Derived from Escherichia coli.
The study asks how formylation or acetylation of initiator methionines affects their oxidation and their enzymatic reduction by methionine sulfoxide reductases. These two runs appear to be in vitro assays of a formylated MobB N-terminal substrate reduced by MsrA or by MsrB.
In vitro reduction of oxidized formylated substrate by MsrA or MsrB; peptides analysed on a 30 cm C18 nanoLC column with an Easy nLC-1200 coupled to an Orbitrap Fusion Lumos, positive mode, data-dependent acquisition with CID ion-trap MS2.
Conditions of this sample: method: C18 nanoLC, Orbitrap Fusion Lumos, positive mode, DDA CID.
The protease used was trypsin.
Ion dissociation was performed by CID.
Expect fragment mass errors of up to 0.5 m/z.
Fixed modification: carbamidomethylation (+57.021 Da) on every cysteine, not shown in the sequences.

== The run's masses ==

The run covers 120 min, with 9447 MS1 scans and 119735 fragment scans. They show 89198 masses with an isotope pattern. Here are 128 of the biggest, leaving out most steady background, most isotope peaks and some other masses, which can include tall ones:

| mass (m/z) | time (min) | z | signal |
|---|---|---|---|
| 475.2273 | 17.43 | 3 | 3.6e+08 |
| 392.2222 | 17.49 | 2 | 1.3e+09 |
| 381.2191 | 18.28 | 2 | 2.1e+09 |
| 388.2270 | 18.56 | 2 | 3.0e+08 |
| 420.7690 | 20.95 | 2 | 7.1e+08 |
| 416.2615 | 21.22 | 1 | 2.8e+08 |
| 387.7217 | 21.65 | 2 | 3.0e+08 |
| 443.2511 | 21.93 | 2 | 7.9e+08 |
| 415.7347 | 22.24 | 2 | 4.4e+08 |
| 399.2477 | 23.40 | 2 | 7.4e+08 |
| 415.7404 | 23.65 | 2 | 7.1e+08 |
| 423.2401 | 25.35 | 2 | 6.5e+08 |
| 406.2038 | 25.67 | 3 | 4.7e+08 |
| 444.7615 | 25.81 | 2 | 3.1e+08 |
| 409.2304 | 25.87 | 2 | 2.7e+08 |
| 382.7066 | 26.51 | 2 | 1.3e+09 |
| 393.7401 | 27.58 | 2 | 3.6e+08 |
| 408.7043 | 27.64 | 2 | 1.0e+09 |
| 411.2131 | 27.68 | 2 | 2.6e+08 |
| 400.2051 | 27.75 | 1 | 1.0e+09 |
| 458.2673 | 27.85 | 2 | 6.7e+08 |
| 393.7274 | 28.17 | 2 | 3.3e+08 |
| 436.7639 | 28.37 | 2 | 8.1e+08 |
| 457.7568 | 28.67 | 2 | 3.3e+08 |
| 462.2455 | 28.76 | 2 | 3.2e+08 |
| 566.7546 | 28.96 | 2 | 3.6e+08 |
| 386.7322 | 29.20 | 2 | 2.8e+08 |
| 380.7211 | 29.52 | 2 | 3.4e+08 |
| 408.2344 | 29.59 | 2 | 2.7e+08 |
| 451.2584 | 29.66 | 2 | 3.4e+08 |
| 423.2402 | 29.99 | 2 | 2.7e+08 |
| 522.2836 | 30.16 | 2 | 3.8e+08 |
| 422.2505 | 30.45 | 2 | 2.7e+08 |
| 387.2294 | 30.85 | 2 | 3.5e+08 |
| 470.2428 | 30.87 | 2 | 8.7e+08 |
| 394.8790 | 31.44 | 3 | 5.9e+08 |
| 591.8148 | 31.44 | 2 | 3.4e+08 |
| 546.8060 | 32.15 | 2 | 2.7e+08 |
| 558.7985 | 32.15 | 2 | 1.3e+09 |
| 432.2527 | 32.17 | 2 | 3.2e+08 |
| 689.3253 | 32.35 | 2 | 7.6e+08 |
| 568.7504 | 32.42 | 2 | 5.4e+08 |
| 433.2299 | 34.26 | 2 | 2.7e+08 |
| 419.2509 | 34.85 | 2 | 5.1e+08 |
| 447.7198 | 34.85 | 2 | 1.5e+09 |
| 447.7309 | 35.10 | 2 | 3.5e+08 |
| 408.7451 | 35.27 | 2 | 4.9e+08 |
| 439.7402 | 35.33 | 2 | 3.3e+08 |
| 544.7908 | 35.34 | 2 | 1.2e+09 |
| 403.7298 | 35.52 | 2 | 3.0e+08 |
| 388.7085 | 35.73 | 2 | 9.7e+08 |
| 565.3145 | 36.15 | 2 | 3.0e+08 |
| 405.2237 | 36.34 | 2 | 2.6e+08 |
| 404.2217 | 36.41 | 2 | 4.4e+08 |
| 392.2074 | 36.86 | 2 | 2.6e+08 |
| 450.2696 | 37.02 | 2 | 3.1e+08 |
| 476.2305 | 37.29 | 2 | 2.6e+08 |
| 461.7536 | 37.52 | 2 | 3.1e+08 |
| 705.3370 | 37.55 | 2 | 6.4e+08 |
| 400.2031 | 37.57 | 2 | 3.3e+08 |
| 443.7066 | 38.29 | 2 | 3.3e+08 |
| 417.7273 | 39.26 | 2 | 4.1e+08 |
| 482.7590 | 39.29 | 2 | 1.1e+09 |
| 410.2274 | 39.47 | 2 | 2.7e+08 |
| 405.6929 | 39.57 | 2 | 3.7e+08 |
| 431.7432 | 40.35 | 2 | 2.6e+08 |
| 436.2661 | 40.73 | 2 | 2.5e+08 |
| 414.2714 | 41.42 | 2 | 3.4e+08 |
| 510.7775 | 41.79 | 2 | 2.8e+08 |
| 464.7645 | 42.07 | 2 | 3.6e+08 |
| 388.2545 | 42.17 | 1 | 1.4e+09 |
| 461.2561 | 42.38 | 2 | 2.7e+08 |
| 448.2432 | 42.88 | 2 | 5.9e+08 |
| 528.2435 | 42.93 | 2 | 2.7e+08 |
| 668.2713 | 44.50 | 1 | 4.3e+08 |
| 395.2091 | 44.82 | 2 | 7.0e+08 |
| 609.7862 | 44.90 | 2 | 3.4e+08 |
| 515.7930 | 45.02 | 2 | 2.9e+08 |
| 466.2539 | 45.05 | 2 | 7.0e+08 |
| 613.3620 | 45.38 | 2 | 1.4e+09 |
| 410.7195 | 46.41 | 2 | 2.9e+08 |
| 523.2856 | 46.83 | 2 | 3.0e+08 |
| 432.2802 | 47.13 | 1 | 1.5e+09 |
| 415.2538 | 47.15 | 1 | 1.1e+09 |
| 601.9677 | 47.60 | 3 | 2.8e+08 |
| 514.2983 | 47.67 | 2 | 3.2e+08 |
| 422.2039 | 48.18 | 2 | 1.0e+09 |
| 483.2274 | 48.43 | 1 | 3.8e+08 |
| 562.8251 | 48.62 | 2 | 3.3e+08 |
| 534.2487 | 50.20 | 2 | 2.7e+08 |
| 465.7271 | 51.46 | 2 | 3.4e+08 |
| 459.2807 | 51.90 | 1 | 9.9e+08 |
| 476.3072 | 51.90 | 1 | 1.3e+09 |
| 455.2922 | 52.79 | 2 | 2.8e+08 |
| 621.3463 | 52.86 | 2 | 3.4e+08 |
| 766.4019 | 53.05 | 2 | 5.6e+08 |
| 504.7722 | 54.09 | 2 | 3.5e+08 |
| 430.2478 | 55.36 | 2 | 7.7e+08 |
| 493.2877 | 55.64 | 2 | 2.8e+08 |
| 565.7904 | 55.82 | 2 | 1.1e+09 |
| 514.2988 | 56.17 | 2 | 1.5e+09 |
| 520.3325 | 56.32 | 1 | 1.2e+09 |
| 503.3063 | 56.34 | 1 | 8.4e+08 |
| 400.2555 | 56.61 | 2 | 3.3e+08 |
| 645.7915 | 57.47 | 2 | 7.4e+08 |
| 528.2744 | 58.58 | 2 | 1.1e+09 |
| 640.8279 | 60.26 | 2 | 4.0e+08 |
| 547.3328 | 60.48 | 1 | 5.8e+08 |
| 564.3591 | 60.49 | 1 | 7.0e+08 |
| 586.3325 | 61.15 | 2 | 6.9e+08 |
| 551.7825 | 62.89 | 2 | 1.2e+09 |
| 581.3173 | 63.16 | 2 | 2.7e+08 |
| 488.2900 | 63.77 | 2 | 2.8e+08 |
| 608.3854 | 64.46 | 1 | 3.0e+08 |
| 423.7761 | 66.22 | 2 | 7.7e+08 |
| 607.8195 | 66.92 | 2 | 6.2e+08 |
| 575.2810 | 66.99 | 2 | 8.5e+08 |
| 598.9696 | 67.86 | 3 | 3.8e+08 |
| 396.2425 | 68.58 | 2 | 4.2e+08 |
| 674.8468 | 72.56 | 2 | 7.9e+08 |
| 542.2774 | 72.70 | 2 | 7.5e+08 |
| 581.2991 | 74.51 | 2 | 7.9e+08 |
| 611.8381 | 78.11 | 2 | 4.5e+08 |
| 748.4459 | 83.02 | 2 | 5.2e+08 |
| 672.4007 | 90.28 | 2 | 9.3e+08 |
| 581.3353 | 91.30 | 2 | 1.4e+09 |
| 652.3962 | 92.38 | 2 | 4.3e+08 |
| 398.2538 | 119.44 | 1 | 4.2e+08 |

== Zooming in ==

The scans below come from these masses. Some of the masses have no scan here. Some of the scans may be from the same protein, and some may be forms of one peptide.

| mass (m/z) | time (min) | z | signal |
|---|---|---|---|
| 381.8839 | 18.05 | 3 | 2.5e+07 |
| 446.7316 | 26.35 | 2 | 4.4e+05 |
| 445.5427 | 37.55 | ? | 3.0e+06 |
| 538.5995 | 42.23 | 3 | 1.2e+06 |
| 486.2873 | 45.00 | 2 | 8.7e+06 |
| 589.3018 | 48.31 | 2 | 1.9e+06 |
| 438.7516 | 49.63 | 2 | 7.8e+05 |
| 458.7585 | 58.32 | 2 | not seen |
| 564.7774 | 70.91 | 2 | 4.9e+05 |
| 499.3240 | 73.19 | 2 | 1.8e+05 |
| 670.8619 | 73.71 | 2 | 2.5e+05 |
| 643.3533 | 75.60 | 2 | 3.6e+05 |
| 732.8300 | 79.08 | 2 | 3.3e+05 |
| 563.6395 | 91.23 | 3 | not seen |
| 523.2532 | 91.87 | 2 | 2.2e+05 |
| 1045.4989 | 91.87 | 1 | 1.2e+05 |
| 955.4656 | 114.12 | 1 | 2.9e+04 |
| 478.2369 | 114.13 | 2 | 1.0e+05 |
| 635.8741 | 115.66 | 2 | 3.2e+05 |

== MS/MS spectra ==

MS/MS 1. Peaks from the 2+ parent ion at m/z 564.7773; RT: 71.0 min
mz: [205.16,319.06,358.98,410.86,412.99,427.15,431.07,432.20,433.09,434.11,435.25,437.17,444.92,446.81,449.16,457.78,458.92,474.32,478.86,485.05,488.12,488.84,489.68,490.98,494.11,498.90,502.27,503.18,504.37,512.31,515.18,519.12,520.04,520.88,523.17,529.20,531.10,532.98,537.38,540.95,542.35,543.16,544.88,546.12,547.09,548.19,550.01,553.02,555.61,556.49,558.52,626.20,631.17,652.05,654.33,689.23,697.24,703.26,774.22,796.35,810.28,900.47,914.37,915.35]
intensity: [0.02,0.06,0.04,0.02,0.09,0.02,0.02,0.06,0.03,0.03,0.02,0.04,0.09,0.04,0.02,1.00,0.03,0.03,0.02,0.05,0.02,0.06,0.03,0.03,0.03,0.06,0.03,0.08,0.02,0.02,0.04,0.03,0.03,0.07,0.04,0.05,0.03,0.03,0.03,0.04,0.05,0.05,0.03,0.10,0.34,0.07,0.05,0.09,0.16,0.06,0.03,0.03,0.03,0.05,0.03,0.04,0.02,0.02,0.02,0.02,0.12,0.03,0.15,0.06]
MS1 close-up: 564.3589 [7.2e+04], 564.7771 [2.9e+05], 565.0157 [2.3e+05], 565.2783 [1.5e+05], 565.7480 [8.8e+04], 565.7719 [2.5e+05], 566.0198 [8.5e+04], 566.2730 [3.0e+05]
Peaks accounted for: y2 at 319.06 | y3 at 432.20 | y4 at 503.18 | y5 at 689.23 | y7 at 914.37 | y7^2+ at 457.78 | b5 at 626.20 | b6 at 697.24 | b7 at 810.28 | precursor-18^2+ at 555.61 | y4 isotope at 504.37 | y7 isotope at 915.35
Potential peptides:
  VDPQWAIHY [high, 99%]

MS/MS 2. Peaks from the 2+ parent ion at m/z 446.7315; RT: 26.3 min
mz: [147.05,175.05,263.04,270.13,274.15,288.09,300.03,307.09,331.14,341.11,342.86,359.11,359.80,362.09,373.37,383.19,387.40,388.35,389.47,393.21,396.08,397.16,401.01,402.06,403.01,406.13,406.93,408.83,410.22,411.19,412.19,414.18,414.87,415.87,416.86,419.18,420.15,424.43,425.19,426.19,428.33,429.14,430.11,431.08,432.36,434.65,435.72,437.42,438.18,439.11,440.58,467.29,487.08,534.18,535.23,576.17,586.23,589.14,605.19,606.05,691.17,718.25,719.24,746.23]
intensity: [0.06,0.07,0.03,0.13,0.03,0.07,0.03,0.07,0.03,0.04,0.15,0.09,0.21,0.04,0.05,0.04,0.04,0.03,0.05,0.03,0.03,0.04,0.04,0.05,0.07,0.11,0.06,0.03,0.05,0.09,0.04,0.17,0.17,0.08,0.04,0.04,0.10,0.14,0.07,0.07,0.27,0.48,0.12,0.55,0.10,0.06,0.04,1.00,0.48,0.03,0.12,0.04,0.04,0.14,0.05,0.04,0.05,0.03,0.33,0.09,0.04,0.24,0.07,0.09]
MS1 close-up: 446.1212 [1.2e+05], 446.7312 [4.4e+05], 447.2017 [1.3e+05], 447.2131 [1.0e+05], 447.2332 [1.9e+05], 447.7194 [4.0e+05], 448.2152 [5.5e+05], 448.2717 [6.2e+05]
Peaks accounted for: y2 at 307.09 | y3 at 406.13 | y4 at 534.18 | y5 at 605.19 | y6 at 718.25 | y6^2+ at 359.80 | b2 at 175.05 | b3 at 288.09 | b4 at 359.11 | b5 at 487.08 | b6 at 586.23 | b7 at 746.23 | b3-18 at 270.13 | b4-18 at 341.11 | a4 at 331.14 | precursor-18^2+ at 437.42 | y4 isotope at 535.23 | y5 isotope at 606.05 | y6 isotope at 719.24
Potential peptides:
  SSLAQVCK [high, 99%]

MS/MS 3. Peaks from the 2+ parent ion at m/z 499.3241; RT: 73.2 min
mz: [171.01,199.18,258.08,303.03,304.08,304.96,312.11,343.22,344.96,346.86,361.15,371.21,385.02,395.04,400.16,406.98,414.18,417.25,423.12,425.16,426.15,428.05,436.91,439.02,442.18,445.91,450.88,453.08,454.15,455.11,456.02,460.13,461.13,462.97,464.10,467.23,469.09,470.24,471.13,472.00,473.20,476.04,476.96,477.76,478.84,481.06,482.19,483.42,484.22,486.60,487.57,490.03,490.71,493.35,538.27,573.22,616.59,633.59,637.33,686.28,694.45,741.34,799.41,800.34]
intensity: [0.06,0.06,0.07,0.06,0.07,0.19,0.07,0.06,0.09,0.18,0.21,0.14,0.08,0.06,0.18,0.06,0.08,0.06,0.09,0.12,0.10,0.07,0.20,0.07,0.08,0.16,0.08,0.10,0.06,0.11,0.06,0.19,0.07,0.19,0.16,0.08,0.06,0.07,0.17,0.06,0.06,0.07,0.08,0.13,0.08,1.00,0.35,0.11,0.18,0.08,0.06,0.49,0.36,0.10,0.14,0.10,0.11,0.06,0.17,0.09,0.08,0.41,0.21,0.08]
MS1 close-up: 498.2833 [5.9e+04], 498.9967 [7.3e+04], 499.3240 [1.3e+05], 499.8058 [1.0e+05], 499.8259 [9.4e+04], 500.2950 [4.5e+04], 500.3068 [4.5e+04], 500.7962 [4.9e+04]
Peaks accounted for: y2 at 304.08 | y3 at 361.15 | y4 at 460.13 | y5 at 573.22 | y6 at 686.28 | y7 at 799.41 | y7^2+ at 400.16 | b2 at 199.18 | b3 at 312.11 | b4 at 425.16 | b5 at 538.27 | b6 at 637.33 | b7 at 694.45 | y4-18 at 442.18 | a2 at 171.01 | precursor-18^2+ at 490.03 | y4 isotope at 461.13 | y7 isotope at 800.34
Potential peptides:
  VVILLVGER [high, 99%]

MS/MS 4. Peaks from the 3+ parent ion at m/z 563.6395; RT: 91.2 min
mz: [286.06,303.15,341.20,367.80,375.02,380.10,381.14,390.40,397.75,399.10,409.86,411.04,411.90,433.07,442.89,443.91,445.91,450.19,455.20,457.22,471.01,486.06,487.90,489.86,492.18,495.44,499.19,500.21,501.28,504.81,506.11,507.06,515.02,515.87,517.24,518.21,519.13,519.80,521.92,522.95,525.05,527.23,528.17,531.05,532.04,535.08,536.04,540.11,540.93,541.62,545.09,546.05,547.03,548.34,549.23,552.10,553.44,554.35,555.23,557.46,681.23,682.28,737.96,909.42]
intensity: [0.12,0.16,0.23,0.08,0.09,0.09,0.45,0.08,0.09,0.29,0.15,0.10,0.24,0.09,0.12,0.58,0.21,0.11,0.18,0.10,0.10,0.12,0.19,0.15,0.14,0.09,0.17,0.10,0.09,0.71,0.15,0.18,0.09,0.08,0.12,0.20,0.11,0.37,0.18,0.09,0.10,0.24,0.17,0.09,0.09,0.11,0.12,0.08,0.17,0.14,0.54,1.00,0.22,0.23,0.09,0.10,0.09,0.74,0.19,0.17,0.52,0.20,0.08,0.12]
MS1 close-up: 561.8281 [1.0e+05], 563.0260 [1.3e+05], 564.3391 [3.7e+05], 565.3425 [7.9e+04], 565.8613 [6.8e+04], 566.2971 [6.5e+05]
Peaks accounted for: y5 at 681.23 | y13^2+ at 737.96 | b9 at 909.42 | b10^2+ at 504.81 | b11^2+ at 553.44 | y5 isotope at 682.28
Potential peptides:
  TLQPGLSLVVPFM[Oxidation]DR [fairly high, 90%]

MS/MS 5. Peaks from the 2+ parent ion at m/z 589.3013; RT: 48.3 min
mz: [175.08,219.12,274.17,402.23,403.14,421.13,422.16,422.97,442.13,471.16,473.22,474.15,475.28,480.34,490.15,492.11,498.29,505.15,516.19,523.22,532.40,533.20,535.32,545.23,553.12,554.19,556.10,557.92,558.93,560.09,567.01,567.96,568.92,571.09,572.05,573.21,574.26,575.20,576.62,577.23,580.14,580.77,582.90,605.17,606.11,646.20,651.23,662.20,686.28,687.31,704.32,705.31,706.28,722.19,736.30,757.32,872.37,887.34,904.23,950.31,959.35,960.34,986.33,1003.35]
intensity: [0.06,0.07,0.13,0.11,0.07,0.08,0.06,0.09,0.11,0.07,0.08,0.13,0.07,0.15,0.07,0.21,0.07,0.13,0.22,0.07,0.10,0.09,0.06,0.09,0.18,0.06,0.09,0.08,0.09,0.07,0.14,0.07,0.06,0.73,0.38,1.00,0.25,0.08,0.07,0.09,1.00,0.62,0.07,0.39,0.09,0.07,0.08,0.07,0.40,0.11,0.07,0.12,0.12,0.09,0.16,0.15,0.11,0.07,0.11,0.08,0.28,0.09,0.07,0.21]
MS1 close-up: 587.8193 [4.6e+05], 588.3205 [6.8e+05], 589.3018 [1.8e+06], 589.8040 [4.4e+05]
Peaks accounted for: y1 at 175.08 | y2 at 274.17 | y3 at 402.23 | y4 at 516.19 | y5 at 573.21 | y6 at 686.28 | y7 at 757.32 | y8 at 872.37 | y9 at 959.35 | y9^2+ at 480.34 | b2 at 219.12 | b4 at 421.13 | b5 at 492.11 | b6 at 605.17 | b7 at 662.20 | b9 at 904.23 | b10 at 1003.35 | y4-18 at 498.29 | y9-18^2+ at 471.16 | b5-18 at 474.15 | b9-17 at 887.34 | b10-17 at 986.33 | a6 at 577.23 | precursor-18^2+ at 580.14 | y5 isotope at 574.26 | b6 isotope at 606.11 | y6 isotope at 687.31 | y9 isotope at 960.34
Potential peptides:
  AFSDALGNQVR [high, 99%]

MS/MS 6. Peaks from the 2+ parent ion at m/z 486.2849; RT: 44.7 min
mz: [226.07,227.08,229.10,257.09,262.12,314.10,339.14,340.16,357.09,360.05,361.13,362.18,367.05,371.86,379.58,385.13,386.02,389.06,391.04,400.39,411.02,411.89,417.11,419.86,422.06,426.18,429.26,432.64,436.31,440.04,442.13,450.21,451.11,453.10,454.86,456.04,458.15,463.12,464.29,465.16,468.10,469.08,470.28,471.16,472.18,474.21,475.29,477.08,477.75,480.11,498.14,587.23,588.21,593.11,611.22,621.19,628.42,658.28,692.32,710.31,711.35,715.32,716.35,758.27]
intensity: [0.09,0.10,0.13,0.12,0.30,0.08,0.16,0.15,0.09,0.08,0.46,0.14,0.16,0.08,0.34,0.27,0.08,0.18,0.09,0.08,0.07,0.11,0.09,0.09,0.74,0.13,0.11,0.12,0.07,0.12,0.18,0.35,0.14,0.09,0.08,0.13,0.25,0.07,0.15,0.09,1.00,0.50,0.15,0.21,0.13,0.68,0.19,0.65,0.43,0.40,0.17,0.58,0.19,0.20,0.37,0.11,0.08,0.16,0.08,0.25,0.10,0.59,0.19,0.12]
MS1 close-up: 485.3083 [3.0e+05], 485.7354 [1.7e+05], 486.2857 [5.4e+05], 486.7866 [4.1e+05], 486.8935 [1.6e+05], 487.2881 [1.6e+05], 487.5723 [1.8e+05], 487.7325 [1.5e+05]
Peaks accounted for: y2 at 262.12 | y3 at 361.13 | y4 at 474.21 | y5 at 587.23 | y6 at 658.28 | y7 at 715.32 | y9^2+ at 422.06 | b4 at 257.09 | b5 at 314.10 | b6 at 385.13 | b7 at 498.14 | b8 at 611.22 | b9 at 710.31 | b6-18 at 367.05 | b7-18 at 480.11 | b9-18 at 692.32 | precursor-18^2+ at 477.08 | y3 isotope at 362.18 | b6 isotope at 386.02 | y4 isotope at 475.29 | y5 isotope at 588.21 | b9 isotope at 711.35 | y7 isotope at 716.35
Potential peptides:
  AGGAGALLVSR [high, 99%]

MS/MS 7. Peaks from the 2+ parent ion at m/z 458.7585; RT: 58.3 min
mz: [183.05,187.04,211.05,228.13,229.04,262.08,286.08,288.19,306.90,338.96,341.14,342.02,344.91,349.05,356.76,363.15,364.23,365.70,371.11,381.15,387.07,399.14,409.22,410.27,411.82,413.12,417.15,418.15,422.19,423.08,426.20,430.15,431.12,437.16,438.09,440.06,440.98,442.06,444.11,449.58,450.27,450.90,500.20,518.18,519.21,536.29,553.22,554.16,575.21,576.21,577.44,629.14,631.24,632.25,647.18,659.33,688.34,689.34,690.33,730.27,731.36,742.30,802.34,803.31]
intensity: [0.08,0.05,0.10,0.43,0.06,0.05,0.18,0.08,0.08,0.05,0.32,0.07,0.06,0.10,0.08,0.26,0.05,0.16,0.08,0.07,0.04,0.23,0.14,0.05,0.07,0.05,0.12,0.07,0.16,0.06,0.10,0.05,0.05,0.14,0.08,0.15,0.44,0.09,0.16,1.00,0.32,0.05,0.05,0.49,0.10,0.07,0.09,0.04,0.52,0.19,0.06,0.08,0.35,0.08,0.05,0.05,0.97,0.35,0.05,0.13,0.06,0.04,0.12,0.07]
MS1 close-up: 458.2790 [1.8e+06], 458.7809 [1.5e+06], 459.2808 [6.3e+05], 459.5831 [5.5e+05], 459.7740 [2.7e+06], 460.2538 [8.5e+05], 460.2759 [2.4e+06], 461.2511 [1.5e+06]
Peaks accounted for: y2 at 288.19 | y3 at 417.15 | y4 at 518.18 | y5 at 631.24 | y6 at 730.27 | y6^2+ at 365.70 | b2 at 187.04 | b3 at 286.08 | b4 at 399.14 | b6 at 629.14 | b7 at 742.30 | b4-18 at 381.15 | a4 at 371.11 | precursor-18^2+ at 449.58 | y4 isotope at 519.21 | y5 isotope at 632.25 | y6 isotope at 731.36
Potential peptides:
  ADVLTELR [high, 99%]

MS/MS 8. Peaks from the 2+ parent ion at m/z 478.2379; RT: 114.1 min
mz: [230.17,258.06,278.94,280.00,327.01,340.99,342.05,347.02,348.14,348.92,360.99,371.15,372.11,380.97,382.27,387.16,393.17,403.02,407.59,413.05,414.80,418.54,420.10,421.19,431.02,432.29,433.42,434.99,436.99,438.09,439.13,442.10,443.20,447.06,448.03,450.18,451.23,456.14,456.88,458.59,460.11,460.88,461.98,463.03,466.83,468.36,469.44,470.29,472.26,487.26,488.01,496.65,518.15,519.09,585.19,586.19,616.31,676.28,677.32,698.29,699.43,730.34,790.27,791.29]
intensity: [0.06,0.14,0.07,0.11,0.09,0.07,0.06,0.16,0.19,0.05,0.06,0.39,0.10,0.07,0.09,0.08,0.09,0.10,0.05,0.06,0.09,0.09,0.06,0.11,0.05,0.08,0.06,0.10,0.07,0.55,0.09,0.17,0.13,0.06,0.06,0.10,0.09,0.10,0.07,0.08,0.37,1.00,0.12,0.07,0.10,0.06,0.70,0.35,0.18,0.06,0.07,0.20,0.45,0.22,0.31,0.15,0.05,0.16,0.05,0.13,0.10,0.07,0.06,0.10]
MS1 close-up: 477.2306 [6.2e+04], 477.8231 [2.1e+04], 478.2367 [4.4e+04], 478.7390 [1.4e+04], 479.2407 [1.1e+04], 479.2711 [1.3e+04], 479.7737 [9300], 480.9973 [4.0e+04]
Peaks accounted for: y2 at 280.00 | y3 at 380.97 | y4 at 438.09 | y5 at 585.19 | y6 at 698.29 | b2 at 258.06 | b3 at 371.15 | b4 at 518.15 | b6 at 676.28 | b7 at 790.27 | y4-18 at 420.10 | a2 at 230.17 | precursor-18^2+ at 469.44 | b3 isotope at 372.11 | y4 isotope at 439.13 | y5 isotope at 586.19 | b6 isotope at 677.32
Potential peptides:
  AWLFGTNF [high, 99%]

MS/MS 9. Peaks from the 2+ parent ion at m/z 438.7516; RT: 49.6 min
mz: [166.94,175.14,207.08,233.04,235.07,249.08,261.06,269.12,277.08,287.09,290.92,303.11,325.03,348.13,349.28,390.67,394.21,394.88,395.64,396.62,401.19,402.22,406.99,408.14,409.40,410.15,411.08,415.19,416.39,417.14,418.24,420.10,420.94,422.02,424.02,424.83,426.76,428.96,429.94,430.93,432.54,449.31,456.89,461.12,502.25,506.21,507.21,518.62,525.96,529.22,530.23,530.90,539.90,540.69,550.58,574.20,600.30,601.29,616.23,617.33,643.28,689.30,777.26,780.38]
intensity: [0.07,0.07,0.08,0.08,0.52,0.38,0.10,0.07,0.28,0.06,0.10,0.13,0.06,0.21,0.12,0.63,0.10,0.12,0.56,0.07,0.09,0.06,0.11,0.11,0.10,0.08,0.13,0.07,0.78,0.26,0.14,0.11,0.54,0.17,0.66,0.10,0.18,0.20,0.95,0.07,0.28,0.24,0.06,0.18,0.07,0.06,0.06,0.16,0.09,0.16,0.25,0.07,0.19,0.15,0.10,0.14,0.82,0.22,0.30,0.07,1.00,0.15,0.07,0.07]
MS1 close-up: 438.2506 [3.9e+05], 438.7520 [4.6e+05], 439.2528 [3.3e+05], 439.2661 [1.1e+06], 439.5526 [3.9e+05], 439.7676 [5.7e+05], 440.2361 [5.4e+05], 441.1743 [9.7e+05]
Peaks accounted for: y1 at 175.14 | y2 at 303.11 | y3 at 416.39 | y4 at 529.22 | y5 at 600.30 | b2 at 277.08 | b3 at 348.13 | b4 at 461.12 | b5 at 574.20 | a2 at 249.08 | precursor-18^2+ at 429.94 | y5 isotope at 601.29
Potential peptides:
  M[Dioxidation]IALIQR [fairly high, 85%]

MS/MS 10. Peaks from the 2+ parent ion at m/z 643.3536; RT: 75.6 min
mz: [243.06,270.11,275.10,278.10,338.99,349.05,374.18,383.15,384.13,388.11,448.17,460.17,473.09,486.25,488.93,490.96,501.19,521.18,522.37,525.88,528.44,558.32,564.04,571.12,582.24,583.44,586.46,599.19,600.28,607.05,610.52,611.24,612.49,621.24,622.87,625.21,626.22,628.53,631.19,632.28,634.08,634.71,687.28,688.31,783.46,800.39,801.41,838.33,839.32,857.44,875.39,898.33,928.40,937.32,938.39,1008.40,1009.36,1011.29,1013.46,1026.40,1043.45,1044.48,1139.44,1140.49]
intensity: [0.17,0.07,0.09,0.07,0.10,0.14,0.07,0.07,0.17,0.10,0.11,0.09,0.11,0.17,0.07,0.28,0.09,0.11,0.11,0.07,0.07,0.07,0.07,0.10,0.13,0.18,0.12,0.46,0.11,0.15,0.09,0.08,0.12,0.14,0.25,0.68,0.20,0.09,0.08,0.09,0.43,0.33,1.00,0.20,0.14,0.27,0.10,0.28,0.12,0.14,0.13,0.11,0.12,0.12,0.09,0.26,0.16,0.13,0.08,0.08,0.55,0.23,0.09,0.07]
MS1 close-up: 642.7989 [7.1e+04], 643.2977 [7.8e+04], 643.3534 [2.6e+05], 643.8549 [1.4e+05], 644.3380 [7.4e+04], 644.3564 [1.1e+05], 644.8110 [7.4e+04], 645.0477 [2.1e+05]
Peaks accounted for: y3 at 275.10 | y4 at 388.11 | y5 at 501.19 | y7 at 687.28 | y8 at 800.39 | y9 at 928.40 | y10 at 1043.45 | b2 at 243.06 | b4 at 486.25 | b5 at 599.19 | b8 at 898.33 | b9 at 1011.29 | b11 at 1139.44 | y10-17 at 1026.40 | b5-17 at 582.24 | a5 at 571.12 | precursor-18^2+ at 634.08 | b5 isotope at 600.28 | y7 isotope at 688.31 | y8 isotope at 801.41 | y10 isotope at 1044.48 | b11 isotope at 1140.49
Potential peptides:
  IEDQIGEILGAK [high, 99%]

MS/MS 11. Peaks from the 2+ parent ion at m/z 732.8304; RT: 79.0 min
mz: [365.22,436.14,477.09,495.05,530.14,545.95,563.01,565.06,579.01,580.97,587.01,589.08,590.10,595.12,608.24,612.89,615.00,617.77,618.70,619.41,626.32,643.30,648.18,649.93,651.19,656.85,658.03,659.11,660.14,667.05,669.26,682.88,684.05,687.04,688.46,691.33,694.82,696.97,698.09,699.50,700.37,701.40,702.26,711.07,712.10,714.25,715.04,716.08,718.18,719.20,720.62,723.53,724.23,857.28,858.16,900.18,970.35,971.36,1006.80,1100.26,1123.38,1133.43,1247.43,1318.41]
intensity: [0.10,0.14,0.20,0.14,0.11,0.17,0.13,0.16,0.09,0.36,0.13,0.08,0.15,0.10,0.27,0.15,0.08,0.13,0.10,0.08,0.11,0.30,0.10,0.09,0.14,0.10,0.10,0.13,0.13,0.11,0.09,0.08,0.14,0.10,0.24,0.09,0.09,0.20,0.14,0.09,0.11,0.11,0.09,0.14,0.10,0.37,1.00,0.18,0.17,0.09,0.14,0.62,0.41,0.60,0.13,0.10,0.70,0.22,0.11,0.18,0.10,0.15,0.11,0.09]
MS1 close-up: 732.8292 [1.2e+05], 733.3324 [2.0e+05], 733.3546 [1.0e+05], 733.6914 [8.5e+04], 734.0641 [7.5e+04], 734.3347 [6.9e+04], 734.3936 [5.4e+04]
Peaks accounted for: y4 at 436.14 | y5 at 565.06 | y7 at 857.28 | y8 at 970.35 | y9 at 1133.43 | y10^2+ at 617.77 | b4 at 495.05 | b5 at 608.24 | b7 at 900.18 | b9 at 1100.26 | b10 at 1247.43 | b11 at 1318.41 | b4-18 at 477.09 | b5-18 at 590.10 | precursor-18^2+ at 723.53 | y7 isotope at 858.16 | y8 isotope at 971.36
Potential peptides:
  N[Deamidated]DTYLEYEAFAK [high, 98%]

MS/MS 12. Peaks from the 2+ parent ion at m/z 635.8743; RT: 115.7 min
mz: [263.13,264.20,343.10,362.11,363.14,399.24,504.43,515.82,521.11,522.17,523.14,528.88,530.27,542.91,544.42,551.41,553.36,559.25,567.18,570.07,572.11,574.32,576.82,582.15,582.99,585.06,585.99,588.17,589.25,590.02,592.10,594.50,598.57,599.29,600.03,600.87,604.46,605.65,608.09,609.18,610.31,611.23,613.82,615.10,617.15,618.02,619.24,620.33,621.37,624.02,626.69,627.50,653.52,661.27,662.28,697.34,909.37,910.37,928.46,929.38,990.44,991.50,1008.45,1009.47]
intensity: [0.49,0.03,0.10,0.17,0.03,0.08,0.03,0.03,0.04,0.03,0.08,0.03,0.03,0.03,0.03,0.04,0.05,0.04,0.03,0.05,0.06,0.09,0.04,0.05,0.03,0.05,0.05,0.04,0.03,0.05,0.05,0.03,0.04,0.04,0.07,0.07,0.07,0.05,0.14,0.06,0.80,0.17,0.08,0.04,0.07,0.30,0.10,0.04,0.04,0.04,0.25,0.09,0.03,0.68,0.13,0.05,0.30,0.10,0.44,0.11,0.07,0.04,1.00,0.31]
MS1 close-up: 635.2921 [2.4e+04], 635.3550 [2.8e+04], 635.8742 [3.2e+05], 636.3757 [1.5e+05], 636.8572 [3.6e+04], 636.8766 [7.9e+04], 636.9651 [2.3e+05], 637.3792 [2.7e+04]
Peaks accounted for: y2 at 263.13 | y3 at 362.11 | y5 at 574.32 | y6 at 661.27 | y9 at 928.46 | b3 at 343.10 | b6 at 610.31 | b7 at 697.34 | b9 at 909.37 | b10 at 1008.45 | b10-18 at 990.44 | precursor-18^2+ at 626.69 | y3 isotope at 363.14 | b6 isotope at 611.23 | y6 isotope at 662.28 | b9 isotope at 910.37 | y9 isotope at 929.38 | b10 isotope at 1009.47
Potential peptides:
  TLQPGLSLVVPF [medium, 80%]

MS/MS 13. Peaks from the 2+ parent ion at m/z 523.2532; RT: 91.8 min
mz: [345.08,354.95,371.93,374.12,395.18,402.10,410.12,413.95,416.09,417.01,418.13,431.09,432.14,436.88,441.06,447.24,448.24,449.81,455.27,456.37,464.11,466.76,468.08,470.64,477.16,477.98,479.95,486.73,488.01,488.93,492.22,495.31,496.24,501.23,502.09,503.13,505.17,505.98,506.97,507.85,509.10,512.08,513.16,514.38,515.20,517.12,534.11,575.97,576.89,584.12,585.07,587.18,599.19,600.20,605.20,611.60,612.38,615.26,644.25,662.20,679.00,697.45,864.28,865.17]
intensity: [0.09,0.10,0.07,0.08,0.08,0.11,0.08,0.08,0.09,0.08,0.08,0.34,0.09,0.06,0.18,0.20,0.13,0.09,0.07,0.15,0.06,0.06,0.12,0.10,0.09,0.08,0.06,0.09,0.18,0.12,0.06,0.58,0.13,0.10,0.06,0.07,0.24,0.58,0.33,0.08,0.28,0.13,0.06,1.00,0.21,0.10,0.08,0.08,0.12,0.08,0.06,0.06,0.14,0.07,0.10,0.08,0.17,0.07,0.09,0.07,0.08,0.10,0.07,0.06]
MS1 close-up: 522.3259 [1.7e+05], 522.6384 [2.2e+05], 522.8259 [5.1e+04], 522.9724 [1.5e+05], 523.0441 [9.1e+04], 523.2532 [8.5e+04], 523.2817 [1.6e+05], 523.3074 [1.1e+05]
Peaks accounted for: y4 at 441.06 | y5 at 512.08 | y6 at 599.19 | b3 at 447.24 | b4 at 534.11 | b5 at 605.20 | b6 at 662.20 | b8 at 864.28 | b5-18 at 587.18 | b6-18 at 644.25 | precursor-18^2+ at 514.38 | y5 isotope at 513.16 | y6 isotope at 600.20
Potential peptides:
  FWLSAGTTY [high, 98%]

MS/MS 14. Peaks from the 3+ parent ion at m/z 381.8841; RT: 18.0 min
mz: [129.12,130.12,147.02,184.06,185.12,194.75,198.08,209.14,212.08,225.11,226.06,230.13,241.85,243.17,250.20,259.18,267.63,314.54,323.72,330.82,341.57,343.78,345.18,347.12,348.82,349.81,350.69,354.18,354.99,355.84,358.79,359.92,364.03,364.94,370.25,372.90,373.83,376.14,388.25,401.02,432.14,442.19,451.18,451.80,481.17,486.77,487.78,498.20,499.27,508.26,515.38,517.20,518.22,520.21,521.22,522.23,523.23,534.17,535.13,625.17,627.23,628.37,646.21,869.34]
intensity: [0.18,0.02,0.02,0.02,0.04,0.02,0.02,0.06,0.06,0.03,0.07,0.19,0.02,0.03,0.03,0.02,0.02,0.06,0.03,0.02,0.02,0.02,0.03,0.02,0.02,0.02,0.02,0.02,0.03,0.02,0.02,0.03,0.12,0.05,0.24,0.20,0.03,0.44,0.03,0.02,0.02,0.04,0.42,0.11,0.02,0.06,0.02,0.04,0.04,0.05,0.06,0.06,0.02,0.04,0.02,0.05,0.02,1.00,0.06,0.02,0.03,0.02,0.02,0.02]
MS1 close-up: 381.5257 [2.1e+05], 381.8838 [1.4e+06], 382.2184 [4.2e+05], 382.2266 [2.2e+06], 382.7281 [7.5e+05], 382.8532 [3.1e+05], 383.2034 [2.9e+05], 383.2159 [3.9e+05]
Peaks accounted for: y1 at 147.02 | y3 at 388.25 | y4 at 517.20 | y5^2+ at 323.72 | y8^2+ at 451.18 | y9^2+ at 515.38 | b2 at 243.17 | b5 at 498.20 | b6 at 627.23 | y1-18 at 129.12 | b2-18 at 225.11 | y3-18 or b7-17^2+ at 370.25 | precursor-18^3+ at 376.14 | y4 isotope at 518.22 | b6 isotope at 628.37
Potential peptides:
  NKPSAEELKK [high, 99%]

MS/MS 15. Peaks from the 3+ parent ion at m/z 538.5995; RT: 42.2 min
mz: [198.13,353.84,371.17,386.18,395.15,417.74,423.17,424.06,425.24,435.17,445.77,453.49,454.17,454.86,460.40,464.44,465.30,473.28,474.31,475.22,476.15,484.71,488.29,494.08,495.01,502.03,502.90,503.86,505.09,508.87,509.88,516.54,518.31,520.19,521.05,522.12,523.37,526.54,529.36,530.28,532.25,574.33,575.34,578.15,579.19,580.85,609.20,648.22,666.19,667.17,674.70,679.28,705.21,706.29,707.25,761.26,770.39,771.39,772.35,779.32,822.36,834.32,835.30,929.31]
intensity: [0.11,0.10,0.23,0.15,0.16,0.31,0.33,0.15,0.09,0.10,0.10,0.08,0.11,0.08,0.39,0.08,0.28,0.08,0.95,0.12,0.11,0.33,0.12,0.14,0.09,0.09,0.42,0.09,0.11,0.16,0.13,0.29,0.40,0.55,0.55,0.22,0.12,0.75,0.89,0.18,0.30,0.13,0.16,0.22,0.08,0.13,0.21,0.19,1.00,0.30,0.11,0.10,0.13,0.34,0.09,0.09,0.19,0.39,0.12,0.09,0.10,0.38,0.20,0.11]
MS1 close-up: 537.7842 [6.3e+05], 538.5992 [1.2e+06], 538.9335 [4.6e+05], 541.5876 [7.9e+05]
Peaks accounted for: y4 at 435.17 | y6 at 609.20 | y7 at 666.19 | y8 at 779.32 | y9^2+ at 454.17 | y10^2+ at 518.31 | y13^2+ at 674.70 | b5 at 578.15 | b6 at 706.29 | b7 at 834.32 | b7^2+ at 417.74 | b8^2+ at 474.31 | b9^2+ at 502.90 | b11-18^2+ at 580.85 | precursor-18^3+ at 532.25 | b5 isotope at 579.19 | y7 isotope at 667.17 | b6 isotope at 707.25 | b7 isotope at 835.30
Potential peptides:
  YTEALQQIGSSSNSK picked at isotope +1 [high, 99%]

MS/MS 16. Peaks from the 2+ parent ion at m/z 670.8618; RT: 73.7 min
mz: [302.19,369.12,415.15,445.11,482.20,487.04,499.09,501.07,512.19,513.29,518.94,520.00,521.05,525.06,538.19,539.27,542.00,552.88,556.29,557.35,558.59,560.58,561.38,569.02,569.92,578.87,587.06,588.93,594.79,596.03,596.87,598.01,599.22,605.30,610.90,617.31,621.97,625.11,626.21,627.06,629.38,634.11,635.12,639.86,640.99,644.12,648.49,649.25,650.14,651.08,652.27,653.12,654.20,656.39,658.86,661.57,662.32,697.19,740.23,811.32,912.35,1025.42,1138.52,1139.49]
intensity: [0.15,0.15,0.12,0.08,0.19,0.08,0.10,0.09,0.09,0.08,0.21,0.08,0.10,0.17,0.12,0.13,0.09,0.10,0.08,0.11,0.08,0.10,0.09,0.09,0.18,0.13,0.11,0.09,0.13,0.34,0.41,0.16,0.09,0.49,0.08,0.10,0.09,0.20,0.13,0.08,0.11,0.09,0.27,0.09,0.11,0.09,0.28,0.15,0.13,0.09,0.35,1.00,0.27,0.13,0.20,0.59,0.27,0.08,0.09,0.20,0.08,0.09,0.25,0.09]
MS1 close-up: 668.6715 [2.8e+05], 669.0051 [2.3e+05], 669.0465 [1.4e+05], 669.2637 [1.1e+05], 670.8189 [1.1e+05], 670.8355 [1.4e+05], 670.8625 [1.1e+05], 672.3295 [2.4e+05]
Peaks accounted for: y6 at 653.12 | y7 at 740.23 | y8 at 811.32 | b9 at 912.35 | b10 at 1025.42 | b11 at 1138.52 | b12^2+ at 605.30 | b5-18 at 512.19 | precursor-18^2+ at 661.57 | y6 isotope at 654.20 | b11 isotope at 1139.49
Potential peptides:
  TNNSIASSHILAL [high, 98%]

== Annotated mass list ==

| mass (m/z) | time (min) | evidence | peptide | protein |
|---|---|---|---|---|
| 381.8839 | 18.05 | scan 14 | NKPSAEELKK | msrB |
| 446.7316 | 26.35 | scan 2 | SSLAQVCK | gsk |
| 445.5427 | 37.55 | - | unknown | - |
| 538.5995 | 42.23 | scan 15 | YTEALQQIGSSSNSK picked at isotope +1 | qmcA |
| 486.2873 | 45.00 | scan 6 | AGGAGALLVSR | murF |
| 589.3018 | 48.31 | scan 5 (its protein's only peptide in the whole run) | AFSDALGNQVR | yiaO (rests on one peptide) |
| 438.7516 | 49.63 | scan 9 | M[Dioxidation]IALIQR | tdcB (or a close relative) |
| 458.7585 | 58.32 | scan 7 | ADVLTELR | eutC |
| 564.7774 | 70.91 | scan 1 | VDPQWAIHY | fadL |
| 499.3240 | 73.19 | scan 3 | VVILLVGER | eutC |
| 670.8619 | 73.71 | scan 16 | TNNSIASSHILAL | tsx |
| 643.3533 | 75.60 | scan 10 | IEDQIGEILGAK | eutC |
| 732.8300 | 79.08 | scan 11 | N[Deamidated]DTYLEYEAFAK | tsx |
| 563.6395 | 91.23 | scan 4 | TLQPGLSLVVPFM[Oxidation]DR | qmcA |
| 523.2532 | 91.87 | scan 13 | FWLSAGTTY | fadL |
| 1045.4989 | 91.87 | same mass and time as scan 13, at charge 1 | FWLSAGTTY | fadL |
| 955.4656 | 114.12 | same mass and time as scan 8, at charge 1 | AWLFGTNF | fadL |
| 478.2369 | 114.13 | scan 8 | AWLFGTNF | fadL |
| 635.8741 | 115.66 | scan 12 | TLQPGLSLVVPF (uncertain) | qmcA, if the peptide is right |

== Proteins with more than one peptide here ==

- Scans 1, 8 and 13: 3 peptides of Long-chain fatty acid transport protein (fadL, Q8XCN6). These scans cover residues 308-316, 392-400 and 435-442 of its 446 residues.
- Scans 3, 7 and 10: 3 peptides of Ethanolamine ammonia-lyase small subunit (eutC, P19636). These scans cover residues 64-71 and 209-229 of its 295 residues.
- Scans 4 and 15: 2 peptides of Protein QmcA (qmcA, P0AA55). These scans cover residues 40-54 and 259-273 of its 305 residues. Scan 12 may belong here too.
- Scans 11 and 16: 2 peptides of Nucleoside-specific channel-forming protein Tsx (tsx, P0A928). These scans cover residues 55-66 and 232-244 of its 294 residues.